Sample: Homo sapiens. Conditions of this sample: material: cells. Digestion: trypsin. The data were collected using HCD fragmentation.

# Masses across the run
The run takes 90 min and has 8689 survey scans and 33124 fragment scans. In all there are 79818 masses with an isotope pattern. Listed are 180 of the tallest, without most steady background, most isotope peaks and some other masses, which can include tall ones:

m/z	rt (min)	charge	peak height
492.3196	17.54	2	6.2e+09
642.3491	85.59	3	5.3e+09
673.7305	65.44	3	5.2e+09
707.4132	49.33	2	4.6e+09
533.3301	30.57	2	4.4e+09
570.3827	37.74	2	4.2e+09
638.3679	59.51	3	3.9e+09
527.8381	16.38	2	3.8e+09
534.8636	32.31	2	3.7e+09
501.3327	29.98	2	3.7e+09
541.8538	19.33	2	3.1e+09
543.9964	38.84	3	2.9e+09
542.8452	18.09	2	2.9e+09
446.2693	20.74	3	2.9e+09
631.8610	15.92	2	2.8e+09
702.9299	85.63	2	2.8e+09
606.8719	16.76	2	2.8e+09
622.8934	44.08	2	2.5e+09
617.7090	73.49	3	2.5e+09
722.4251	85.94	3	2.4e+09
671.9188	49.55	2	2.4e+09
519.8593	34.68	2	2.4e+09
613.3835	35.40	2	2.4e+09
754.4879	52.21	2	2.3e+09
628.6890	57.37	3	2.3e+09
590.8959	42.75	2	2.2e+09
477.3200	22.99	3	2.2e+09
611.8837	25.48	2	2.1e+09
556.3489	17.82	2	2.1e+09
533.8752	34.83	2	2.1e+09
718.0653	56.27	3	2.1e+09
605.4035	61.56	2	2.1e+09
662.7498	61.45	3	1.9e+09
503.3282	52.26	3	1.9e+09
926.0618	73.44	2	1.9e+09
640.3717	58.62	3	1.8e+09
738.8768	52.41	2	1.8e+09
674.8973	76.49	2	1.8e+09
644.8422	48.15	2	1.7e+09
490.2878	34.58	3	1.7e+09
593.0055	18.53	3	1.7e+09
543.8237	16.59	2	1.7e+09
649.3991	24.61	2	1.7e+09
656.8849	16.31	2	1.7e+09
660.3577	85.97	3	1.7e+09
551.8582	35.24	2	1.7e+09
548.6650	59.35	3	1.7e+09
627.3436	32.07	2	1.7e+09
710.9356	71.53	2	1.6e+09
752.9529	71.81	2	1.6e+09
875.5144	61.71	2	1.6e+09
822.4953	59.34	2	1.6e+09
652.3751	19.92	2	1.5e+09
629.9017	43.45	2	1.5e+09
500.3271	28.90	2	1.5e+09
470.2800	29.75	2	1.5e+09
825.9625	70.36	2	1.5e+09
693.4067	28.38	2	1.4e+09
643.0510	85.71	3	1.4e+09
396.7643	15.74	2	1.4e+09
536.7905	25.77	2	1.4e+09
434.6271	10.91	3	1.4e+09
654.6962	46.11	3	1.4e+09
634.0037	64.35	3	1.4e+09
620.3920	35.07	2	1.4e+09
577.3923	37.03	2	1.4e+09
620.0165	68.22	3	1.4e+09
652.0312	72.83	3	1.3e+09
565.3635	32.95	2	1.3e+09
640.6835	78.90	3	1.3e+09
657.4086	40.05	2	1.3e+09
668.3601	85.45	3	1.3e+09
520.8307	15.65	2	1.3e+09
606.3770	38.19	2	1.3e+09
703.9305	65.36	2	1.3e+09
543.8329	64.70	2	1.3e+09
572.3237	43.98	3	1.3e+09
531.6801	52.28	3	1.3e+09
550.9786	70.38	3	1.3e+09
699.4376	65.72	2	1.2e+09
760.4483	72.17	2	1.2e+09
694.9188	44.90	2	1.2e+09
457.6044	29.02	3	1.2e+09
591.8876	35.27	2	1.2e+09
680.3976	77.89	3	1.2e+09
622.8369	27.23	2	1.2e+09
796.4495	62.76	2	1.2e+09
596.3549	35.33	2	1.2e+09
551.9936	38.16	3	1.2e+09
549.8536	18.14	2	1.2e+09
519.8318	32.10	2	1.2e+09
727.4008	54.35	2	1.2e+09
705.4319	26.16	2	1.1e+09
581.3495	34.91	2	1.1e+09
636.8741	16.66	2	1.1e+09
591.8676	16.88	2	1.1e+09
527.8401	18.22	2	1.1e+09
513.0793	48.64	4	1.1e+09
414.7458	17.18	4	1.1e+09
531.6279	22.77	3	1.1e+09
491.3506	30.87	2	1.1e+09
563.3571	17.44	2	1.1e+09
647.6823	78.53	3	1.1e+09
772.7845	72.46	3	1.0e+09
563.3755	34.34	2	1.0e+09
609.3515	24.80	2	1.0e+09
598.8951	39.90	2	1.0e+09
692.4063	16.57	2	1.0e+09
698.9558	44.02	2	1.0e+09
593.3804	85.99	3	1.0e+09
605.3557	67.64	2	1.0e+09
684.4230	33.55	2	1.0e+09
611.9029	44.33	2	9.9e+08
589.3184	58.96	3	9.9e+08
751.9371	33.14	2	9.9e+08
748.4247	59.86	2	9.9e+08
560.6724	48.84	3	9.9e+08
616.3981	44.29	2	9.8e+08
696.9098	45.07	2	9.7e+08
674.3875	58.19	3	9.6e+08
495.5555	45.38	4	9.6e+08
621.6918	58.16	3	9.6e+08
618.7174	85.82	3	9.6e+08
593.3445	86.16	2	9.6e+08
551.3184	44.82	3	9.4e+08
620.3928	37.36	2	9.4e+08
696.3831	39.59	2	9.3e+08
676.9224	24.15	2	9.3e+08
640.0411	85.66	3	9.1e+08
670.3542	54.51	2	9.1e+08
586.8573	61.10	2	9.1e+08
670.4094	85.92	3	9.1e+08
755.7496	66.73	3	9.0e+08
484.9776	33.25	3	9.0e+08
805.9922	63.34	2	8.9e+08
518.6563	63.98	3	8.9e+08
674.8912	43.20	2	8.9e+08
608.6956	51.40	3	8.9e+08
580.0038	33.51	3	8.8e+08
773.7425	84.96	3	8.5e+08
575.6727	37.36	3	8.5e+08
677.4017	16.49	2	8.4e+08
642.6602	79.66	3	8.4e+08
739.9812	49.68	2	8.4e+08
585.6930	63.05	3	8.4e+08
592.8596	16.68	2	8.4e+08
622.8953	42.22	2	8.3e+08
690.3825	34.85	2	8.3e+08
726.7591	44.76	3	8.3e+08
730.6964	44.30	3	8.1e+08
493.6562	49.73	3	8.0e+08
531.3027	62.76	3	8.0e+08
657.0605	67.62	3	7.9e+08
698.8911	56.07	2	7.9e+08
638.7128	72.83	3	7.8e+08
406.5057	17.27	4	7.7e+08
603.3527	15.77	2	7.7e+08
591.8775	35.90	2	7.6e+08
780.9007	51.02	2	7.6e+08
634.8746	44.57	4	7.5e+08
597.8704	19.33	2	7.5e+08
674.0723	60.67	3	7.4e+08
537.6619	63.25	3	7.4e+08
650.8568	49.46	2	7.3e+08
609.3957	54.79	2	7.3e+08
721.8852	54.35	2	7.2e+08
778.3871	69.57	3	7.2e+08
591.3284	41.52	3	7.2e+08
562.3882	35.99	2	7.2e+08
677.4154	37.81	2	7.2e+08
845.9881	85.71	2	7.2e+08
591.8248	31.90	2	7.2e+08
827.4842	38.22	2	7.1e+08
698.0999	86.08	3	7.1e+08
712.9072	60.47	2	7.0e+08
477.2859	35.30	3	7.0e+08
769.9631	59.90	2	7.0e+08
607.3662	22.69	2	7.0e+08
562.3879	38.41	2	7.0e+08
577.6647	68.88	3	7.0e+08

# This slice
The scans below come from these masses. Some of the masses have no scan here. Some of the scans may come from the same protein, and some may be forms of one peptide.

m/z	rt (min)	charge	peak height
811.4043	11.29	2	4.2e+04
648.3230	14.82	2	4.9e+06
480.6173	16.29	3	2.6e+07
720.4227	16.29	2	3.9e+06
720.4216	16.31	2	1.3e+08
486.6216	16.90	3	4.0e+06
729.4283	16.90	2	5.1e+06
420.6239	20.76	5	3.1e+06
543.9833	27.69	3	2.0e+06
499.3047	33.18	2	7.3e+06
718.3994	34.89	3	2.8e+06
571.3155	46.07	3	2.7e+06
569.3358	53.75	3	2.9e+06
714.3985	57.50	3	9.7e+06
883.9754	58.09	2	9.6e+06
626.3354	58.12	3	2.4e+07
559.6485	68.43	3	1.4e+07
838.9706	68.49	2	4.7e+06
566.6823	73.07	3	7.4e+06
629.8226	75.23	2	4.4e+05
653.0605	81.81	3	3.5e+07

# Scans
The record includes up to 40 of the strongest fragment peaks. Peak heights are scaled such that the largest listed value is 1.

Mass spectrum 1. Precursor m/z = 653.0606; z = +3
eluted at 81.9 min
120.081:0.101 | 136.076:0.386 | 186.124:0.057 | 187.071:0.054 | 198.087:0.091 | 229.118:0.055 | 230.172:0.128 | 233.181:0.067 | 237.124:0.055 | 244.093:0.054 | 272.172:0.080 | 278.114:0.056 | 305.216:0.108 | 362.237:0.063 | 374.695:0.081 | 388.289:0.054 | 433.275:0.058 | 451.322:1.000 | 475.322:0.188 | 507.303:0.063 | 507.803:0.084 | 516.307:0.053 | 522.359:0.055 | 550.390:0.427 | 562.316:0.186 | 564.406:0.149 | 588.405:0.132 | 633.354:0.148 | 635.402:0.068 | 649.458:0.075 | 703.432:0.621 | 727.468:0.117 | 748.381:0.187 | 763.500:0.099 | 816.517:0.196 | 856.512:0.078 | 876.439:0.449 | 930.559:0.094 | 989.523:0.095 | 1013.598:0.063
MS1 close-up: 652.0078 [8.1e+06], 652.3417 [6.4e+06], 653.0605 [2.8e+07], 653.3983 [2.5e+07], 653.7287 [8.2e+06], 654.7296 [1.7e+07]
Fragment matches: y1 451.322 | y2 550.390 | y3 649.458 | y4 763.500 | b1 362.237 | b2 475.322 | b3 588.405 | b4 703.432 | b5 816.517 | b6 930.559 | b7-H2O 1013.598 | int LD 229.118 | int YN 278.114 | immonium Y 136.076 | whole tag 305.216
Candidates: {"[TMTpro]-GILDLNTYNVVK[TMTpro]": "confident"}
Source protein: 1-phosphatidylinositol 4,5-bisphosphate phosphodiesterase gamma-2 (PLCG2, P16885)
Probably mixed in: [TMTpro]-GAEADQIIEYLK[TMTpro] [z=3] - b2 433.275 | b3 562.316 | y2 564.406 | b4 633.354 | y3 727.468 | b5 748.381 | y4 856.512 | b6 876.439 | b7 989.523

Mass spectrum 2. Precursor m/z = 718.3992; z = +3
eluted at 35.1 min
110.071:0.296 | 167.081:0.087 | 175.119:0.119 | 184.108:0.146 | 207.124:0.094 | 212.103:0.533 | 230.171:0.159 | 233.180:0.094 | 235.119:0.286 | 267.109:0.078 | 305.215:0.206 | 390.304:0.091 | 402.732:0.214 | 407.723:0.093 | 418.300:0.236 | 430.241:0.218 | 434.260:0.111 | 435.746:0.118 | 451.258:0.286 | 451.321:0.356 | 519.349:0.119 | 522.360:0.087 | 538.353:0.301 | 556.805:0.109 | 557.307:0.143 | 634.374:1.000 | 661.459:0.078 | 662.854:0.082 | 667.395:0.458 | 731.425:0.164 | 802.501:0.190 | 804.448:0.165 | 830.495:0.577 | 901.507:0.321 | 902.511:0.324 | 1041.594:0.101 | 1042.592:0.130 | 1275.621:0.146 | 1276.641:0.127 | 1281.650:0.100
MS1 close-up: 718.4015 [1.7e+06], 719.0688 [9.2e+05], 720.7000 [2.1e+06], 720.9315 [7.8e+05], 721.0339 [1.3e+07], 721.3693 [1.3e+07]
Fragment matches: y1 451.321 | y2 538.353 | y3 667.395 | y4 804.448 | y4²⁺ 402.732 | y5 901.507 | y5²⁺ 451.258 | y7²⁺ 556.805 | b1 418.300 | b2 519.349 | b3 634.374 | b4 731.425 | b5 830.495 | b7 1041.594 | a1 390.304 | a5 802.501 | int PN-CO 184.108 | int PH-CO 207.124 | int PN 212.103 | int PH 235.119 | int HE 267.109 | immonium H 110.071 | whole tag 305.215 | y7²⁺ isotope 557.307 | y5 isotope 902.511 | b7 isotope 1042.592
Candidates: {"[TMTpro]-LTDPVPNPNPHESK[TMTpro]": "confident"}
Source protein: 1-phosphatidylinositol 4,5-bisphosphate phosphodiesterase gamma-2 (PLCG2, P16885)

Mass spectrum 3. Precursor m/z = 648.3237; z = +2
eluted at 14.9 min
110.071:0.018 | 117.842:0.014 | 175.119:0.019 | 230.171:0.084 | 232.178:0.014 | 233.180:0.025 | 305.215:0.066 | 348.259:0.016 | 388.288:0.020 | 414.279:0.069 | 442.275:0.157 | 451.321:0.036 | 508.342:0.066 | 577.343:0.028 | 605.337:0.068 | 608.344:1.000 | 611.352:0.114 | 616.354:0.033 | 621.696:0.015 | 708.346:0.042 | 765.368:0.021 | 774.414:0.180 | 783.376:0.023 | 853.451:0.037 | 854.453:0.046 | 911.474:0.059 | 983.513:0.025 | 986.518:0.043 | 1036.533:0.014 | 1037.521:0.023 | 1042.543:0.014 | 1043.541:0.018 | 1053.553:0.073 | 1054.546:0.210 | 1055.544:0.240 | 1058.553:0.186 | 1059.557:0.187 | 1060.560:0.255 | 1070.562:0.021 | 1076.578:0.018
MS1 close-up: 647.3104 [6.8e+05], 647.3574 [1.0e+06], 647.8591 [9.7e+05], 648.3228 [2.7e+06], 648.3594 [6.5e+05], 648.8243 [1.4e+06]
Fragment matches: no assignments
Candidates: unassigned

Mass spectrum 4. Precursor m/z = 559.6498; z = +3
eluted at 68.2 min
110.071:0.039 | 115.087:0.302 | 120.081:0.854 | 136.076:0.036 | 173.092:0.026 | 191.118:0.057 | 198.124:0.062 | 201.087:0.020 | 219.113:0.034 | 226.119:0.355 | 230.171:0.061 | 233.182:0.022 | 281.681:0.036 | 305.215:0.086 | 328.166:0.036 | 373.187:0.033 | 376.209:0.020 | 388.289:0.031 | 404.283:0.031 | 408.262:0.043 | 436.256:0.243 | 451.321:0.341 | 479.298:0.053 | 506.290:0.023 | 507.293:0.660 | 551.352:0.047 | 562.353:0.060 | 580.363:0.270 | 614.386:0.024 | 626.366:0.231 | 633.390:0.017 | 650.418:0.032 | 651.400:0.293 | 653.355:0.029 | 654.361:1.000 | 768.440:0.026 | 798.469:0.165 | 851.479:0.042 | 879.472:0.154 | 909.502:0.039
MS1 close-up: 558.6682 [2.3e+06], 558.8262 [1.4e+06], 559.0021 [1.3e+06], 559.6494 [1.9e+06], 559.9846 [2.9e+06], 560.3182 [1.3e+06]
Fragment matches: y1 451.321 | y2 580.363 | y3 651.400 | y4 798.469 | b1 436.256 | b2 507.293 | b3 654.361 | b5 879.472 | y2-H2O 562.353 | y2-H2O²⁺ 281.681 | y3-H2O 633.390 | y5-NH3 909.502 | a1 408.262 | a2 479.298 | a3 626.366 | a5 851.479 | int AE-CO 173.092 | int AF-CO 191.118 | int PQ-CO 198.124 | int AE 201.087 | int AF 219.113 | int PQ 226.119 | int FPQ 373.187 | immonium F 120.081 | whole tag 305.215
Candidates: {"[TMTpro]-MAFPQFAEK[TMTpro]": "confident"}
Source protein: Ubiquitin carboxyl-terminal hydrolase 14 (USP14, P54578)

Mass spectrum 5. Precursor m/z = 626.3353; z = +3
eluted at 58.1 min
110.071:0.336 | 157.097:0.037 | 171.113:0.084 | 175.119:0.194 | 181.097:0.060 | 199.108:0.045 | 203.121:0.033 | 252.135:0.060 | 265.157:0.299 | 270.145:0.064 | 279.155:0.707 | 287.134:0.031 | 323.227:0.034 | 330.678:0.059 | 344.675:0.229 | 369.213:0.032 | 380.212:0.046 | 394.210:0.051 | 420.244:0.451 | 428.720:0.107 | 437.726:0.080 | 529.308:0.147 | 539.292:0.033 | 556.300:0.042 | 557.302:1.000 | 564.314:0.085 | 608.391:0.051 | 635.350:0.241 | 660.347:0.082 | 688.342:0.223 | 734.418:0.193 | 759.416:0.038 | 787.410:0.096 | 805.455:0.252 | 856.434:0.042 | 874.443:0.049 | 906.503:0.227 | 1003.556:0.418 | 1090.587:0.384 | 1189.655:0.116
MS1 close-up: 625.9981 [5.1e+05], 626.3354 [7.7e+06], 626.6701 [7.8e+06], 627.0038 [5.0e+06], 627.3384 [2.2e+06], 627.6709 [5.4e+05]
Fragment matches: y1 175.119 | y4 564.314 | y5 635.350 | y6 734.418 | y7 805.455 | y8 906.503 | y9 1003.556 | y10 1090.587 | y11 1189.655 | b1 420.244 | b2 557.302 | b2²⁺ 279.155 | b3 688.342 | b3²⁺ 344.675 | b4 787.410 | b4²⁺ 394.210 | b5 874.443 | b5²⁺ 437.726 | y2-NH3 287.134 | b2-H2O 539.292 | b2-H2O²⁺ 270.145 | b5-H2O 856.434 | b5-H2O²⁺ 428.720 | a2 529.308 | a3 660.347 | a4 759.416 | int AV 171.113 | int PT-H2O 181.097 | int PT 199.108 | int PTAV 369.213 | immonium H 110.071
Candidates: {"[TMTpro]-DHMVSPTAVAFLER": "confident"}
Source protein: Syntaxin-10 (STX10, O60499)

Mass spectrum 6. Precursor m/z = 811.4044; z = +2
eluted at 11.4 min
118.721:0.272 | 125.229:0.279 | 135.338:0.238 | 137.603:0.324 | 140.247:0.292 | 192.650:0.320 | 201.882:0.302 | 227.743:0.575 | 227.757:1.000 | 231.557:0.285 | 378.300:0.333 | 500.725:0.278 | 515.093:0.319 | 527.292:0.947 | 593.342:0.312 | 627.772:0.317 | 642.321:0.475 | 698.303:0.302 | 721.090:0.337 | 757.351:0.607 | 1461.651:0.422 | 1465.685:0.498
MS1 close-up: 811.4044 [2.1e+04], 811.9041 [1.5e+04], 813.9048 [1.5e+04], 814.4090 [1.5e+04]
Fragment matches: y5 527.292 | y6 642.321 | y7 757.351
Candidates: {"[TMTpro]-TVASSDDDSPPAR": "fairly confident"}
Source protein: B-cell CLL/lymphoma 9 protein (BCL9, O00512)

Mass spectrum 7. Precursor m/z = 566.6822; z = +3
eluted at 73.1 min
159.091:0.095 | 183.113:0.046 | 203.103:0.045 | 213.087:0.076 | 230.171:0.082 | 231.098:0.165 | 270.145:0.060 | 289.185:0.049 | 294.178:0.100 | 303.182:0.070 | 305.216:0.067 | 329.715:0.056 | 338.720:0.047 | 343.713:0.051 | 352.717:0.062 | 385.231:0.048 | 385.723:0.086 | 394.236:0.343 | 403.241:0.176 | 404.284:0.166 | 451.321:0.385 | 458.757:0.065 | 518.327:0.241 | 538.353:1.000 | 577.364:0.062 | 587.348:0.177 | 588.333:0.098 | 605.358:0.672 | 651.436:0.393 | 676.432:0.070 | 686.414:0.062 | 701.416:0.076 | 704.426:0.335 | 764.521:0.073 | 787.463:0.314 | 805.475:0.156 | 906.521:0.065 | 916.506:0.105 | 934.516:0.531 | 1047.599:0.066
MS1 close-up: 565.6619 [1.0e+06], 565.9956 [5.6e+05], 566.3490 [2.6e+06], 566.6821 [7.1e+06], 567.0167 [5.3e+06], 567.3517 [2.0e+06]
Fragment matches: y1 451.321 | y2 538.353 | y3 651.436 | y4 764.521 | b1 404.284 | b2 518.327 | b3 605.358 | b4 704.426 | b5 805.475 | b6 934.516 | b7 1047.599 | b3-H2O 587.348 | b3-NH3 588.333 | b4-H2O 686.414 | b5-H2O 787.463 | b6-H2O 916.506 | a3 577.364 | a4 676.432 | a6 906.521 | int TE-CO 203.103 | int TE-H2O 213.087 | int TE 231.098 | whole tag 305.216
Candidates: {"[TMTpro]-VNSVTELLSK[TMTpro]": "confident"}
Source protein: Protein TALPID3 (KIAA0586, Q9BVV6)

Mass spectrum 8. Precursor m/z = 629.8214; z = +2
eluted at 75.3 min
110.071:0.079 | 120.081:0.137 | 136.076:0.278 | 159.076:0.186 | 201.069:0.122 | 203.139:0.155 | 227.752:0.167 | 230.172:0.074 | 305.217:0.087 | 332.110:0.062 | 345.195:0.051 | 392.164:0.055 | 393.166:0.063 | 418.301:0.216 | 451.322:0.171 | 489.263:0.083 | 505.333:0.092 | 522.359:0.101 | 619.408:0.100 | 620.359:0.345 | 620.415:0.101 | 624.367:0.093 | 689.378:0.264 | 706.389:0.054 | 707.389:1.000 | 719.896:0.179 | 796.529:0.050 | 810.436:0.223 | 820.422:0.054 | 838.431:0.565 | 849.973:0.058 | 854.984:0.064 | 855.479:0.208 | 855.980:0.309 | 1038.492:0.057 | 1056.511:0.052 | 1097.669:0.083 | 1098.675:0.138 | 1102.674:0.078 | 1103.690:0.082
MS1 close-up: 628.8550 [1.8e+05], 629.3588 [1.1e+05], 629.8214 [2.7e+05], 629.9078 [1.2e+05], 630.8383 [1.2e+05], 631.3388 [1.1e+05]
Fragment matches: y2 203.139 | b1 418.301 | b2 505.333 | b3 620.359 | b4 707.389 | b5 838.431 | b7 1056.511 | b4-H2O 689.378 | b5-H2O 820.422 | b7-H2O 1038.492 | a5 810.436 | int SA 159.076 | whole tag 305.217
Candidates: {"[TMTpro]-LSDSMMSAL": "confident"}
Source protein: Guanine nucleotide-binding protein-like 3-like protein (GNL3L, Q9NVN8)

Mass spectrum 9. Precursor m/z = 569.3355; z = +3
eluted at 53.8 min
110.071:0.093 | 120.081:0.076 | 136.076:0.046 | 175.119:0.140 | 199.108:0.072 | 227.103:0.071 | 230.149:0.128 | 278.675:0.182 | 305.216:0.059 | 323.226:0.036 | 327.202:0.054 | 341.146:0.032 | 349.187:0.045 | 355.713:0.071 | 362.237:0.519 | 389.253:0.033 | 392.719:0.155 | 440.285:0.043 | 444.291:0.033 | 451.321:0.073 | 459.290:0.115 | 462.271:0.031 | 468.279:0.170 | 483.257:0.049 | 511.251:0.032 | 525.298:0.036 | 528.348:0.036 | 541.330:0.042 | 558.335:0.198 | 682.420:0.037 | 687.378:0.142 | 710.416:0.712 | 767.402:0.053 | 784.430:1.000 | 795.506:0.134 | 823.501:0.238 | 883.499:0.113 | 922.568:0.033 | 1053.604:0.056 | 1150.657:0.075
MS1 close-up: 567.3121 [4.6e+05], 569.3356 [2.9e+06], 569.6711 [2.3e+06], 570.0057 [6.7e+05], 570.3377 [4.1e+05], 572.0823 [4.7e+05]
Fragment matches: y1 175.119 | y4 444.291 | y5 558.335 | y6 687.378 | y7 784.430 | y7²⁺ 392.719 | y8 883.499 | y10 1053.604 | y11 1150.657 | b1 362.237 | b2 459.290 | b5 710.416 | b6 823.501 | b7 922.568 | y7-NH3 767.402 | a3 528.348 | a5 682.420 | a6 795.506 | int PE-CO 199.108 | int PE 227.103 | int PEN 341.146 | int PPPG 349.187 | int PPPGI 462.271 | int PENGL 511.251 | whole tag 305.216
Candidates: {"[TMTpro]-GPPPGIVPENGLVR": "confident"}
Source protein: Protein FAM193B (FAM193B, Q96PV7)

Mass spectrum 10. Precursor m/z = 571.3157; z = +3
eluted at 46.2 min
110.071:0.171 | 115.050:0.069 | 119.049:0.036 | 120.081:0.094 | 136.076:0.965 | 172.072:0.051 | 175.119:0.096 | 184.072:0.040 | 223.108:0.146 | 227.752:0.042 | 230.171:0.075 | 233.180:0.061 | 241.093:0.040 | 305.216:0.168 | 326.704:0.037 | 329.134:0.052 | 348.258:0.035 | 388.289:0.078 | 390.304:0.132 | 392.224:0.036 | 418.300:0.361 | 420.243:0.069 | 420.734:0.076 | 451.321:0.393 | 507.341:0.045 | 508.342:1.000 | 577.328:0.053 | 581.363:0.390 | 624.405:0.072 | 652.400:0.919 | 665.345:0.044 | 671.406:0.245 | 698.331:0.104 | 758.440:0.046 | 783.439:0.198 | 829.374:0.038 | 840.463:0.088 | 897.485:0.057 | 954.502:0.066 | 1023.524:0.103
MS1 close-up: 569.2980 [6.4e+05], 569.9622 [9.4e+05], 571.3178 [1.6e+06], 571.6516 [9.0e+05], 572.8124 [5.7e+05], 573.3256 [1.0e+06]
Fragment matches: y1 451.321 | y2 508.342 | y3 671.406 | y4 758.440 | b1 418.300 | b2 581.363 | b3 652.400 | b4 783.439 | b5 840.463 | b6 897.485 | b7 954.502 | b8-H2O 1023.524 | a1 390.304 | a3 624.405 | int GG 115.050 | int GGG 172.072 | immonium Y 136.076 | whole tag 305.216
Candidates: {"[TMTpro]-IYAMGGGSYGK[TMTpro]": "confident"}
Source protein: Gigaxonin (GAN, Q9H2C0)

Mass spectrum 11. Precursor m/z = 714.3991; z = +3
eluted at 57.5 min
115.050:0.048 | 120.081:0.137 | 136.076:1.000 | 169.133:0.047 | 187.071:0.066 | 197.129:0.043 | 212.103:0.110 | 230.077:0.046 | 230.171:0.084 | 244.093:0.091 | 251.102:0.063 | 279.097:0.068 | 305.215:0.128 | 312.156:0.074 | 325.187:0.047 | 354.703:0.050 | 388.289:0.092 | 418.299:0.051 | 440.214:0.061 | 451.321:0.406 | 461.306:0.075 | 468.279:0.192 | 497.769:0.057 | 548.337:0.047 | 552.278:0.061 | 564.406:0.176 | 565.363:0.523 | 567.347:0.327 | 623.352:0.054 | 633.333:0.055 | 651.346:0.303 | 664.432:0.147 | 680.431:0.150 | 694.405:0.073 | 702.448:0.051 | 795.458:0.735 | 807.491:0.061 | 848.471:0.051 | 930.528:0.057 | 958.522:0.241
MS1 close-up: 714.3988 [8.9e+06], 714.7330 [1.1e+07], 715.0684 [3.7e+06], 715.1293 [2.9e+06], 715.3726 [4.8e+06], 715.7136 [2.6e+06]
Fragment matches: y1 451.321 | y2 564.406 | y12²⁺ 795.458 | b2 552.278 | b3 651.346 | b3-H2O 633.333 | a3 623.352 | int PVD 312.156 | int PVDQ 440.214 | whole tag 305.215
Candidates: {"[TMTpro]-C[Carbamidomethyl]SVPVDQASESLLK[TMTpro]": "fairly confident"}
Source protein: Guanine nucleotide-binding protein-like 3-like protein (GNL3L, Q9NVN8)

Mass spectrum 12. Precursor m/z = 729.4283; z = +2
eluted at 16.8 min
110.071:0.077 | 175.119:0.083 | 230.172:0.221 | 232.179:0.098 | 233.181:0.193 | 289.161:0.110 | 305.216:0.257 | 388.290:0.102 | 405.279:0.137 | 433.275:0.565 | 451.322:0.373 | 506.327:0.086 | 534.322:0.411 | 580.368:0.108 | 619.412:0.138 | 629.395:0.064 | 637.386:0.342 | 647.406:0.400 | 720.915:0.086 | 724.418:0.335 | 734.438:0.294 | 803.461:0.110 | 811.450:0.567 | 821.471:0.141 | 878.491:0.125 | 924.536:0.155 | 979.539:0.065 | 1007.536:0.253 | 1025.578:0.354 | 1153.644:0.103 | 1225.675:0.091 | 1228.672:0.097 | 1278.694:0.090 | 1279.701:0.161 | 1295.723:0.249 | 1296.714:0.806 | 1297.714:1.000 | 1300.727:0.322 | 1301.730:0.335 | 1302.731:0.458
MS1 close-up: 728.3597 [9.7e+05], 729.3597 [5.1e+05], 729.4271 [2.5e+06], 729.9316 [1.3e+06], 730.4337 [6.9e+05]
Fragment matches: y1 451.322 | y2 580.368 | y3 637.386 | y4 724.418 | y5 811.450 | y6 924.536 | y7 1025.578 | b1 433.275 | b2 534.322 | b3 647.406 | b4 734.438 | b5 821.471 | b6 878.491 | b7 1007.536 | b3-H2O 629.395 | b5-H2O 803.461 | a1 405.279 | a2 506.327 | a3 619.412 | a7 979.539 | parent-NH3²⁺ 720.915 | whole tag 305.216
Candidates: {"[TMTpro]-QTLSSGEK[TMTpro]": "confident"}
Source protein: Gigaxonin (GAN, Q9H2C0)

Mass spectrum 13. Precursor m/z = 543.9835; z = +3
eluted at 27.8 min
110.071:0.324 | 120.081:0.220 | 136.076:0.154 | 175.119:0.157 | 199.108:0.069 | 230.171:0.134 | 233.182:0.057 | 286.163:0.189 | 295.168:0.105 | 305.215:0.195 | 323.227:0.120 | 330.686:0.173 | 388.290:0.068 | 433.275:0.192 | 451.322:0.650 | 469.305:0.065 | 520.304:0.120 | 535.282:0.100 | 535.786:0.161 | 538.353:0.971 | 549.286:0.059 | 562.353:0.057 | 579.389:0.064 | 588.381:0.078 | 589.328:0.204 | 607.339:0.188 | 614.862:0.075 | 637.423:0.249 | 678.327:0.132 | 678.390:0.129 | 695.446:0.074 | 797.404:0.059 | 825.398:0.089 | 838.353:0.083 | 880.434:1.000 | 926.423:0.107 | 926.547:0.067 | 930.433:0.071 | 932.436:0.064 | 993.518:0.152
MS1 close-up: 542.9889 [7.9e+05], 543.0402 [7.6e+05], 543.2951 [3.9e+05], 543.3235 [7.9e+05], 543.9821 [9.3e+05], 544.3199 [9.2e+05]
Fragment matches: y1 451.322 | y2 538.353 | y3 637.423 | b1 433.275 | b2 520.304 | b3 607.339 | b6 880.434 | b7 993.518 | b3-H2O 589.328 | whole tag 305.215
Candidates: {"[TMTpro]-QSSASDLVSK[TMTpro]": "confident"}
Source protein: Histone-lysine N-methyltransferase 2A (KMT2A, Q03164)

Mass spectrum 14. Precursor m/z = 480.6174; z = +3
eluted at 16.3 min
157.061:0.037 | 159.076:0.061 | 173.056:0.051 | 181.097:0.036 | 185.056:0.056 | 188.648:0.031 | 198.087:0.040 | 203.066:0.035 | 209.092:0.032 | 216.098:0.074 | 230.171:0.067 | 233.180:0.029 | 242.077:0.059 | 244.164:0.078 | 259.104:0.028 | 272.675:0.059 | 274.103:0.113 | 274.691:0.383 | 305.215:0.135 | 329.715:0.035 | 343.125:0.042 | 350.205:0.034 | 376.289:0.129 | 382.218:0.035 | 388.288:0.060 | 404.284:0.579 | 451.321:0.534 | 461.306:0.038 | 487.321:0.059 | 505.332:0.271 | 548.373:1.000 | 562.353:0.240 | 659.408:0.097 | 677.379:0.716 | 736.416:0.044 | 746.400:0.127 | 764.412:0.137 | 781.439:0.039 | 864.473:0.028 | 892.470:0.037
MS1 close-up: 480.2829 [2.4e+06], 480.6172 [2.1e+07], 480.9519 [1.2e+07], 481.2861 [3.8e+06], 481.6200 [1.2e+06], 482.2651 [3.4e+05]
Fragment matches: y1 451.321 | y2 548.373 | y2²⁺ 274.691 | b1 404.284 | b2 505.332 | b3 562.353 | b4 677.379 | b5 764.412 | b6 892.470 | y3-NH3 659.408 | b2-H2O 487.321 | b5-H2O 746.400 | a1 376.289 | a5 736.416 | a6 864.473 | int TG 159.076 | int GD 173.056 | int DS-H2O 185.056 | int SQ-H2O 198.087 | int DS 203.066 | int SQ 216.098 | int TGD 274.103 | whole tag 305.215
Candidates: {"[TMTpro]-VTGDSQPK[TMTpro]": "confident"}
Source protein: Signal recognition particle subunit SRP72 (SRP72, O76094)

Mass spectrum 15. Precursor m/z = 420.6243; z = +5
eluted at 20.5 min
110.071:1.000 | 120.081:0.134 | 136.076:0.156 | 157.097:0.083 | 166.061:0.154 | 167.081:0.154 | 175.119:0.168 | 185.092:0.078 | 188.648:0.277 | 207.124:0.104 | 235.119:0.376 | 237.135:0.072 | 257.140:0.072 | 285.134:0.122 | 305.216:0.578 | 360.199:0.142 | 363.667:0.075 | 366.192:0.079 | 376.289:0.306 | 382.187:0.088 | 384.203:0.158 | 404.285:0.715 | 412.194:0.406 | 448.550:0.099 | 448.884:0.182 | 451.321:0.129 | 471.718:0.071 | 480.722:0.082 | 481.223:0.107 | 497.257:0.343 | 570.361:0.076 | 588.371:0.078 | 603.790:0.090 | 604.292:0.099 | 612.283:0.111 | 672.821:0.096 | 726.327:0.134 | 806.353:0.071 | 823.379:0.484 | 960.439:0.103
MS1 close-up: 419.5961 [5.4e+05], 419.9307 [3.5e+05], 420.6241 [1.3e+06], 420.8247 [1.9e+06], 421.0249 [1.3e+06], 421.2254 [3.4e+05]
Fragment matches: y1 175.119 | y3 360.199 | y4 497.257 | y5 612.283 | y6 726.327 | y6²⁺ 363.667 | y7 823.379 | y7²⁺ 412.194 | y8 960.439 | y8²⁺ 480.722 | y10²⁺ 603.790 | y11³⁺ 448.550 | b1 404.285 | b3 588.371 | y7-NH3 806.353 | y8-H2O²⁺ 471.718 | b3-H2O 570.361 | a1 376.289 | int PS-CO 157.097 | int PS-H2O 167.081 | int PS 185.092 | int PH-CO 207.124 | int PH 235.119 | int VH 237.135 | int HF-CO 257.140 | int HF 285.134 | int PHF 382.187 | int HFV 384.203 | immonium H 110.071 | immonium F 120.081 | whole tag 305.216 | y10²⁺ isotope 604.292
Candidates: {"[TMTpro]-VPSAPHFVHPNDHANR": "confident"}
Source protein: Guanine nucleotide-binding protein-like 3-like protein (GNL3L, Q9NVN8)

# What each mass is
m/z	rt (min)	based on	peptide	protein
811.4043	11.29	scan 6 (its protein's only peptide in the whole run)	[TMTpro]-TVASSDDDSPPAR	BCL9 (rests on one peptide)
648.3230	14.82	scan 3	not assigned	-
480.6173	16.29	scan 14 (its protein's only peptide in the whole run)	[TMTpro]-VTGDSQPK[TMTpro]	SRP72 (rests on one peptide)
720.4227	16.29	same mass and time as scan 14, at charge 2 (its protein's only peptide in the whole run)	[TMTpro]-VTGDSQPK[TMTpro]	SRP72 (rests on one peptide)
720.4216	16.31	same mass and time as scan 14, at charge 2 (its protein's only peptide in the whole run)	[TMTpro]-VTGDSQPK[TMTpro]	SRP72 (rests on one peptide)
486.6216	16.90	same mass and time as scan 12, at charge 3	[TMTpro]-QTLSSGEK[TMTpro]	GAN
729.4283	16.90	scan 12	[TMTpro]-QTLSSGEK[TMTpro]	GAN
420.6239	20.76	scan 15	[TMTpro]-VPSAPHFVHPNDHANR	GNL3L
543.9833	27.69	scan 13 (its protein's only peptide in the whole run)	[TMTpro]-QSSASDLVSK[TMTpro]	KMT2A (rests on one peptide)
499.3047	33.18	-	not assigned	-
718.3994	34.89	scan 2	[TMTpro]-LTDPVPNPNPHESK[TMTpro]	PLCG2
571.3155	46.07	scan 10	[TMTpro]-IYAMGGGSYGK[TMTpro]	GAN
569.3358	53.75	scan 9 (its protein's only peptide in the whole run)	[TMTpro]-GPPPGIVPENGLVR	FAM193B (rests on one peptide)
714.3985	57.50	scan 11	[TMTpro]-C[Carbamidomethyl]SVPVDQASESLLK[TMTpro]	GNL3L
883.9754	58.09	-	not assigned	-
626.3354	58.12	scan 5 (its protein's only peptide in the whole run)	[TMTpro]-DHMVSPTAVAFLER	STX10 (rests on one peptide)
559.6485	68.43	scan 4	[TMTpro]-MAFPQFAEK[TMTpro]	USP14
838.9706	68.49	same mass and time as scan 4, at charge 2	[TMTpro]-MAFPQFAEK[TMTpro]	USP14
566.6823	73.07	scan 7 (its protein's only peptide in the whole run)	[TMTpro]-VNSVTELLSK[TMTpro]	KIAA0586 (rests on one peptide)
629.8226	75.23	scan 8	[TMTpro]-LSDSMMSAL	GNL3L
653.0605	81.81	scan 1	[TMTpro]-GILDLNTYNVVK[TMTpro]	PLCG2

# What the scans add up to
- Scans 1 and 2: 2 peptides of 1-phosphatidylinositol 4,5-bisphosphate phosphodiesterase gamma-2 (PLCG2, P16885). These scans cover residues 631-644 and 851-862 of its 1265 residues.
- Scans 8, 11 and 15: 3 peptides of Guanine nucleotide-binding protein-like 3-like protein (GNL3L, Q9NVN8). These scans cover residues 40-55, 213-226 and 562-570 of its 582 residues.
- Scans 10 and 12: 2 peptides of Gigaxonin (GAN, Q9H2C0). These scans cover residues 339-346 and 423-433 of its 597 residues.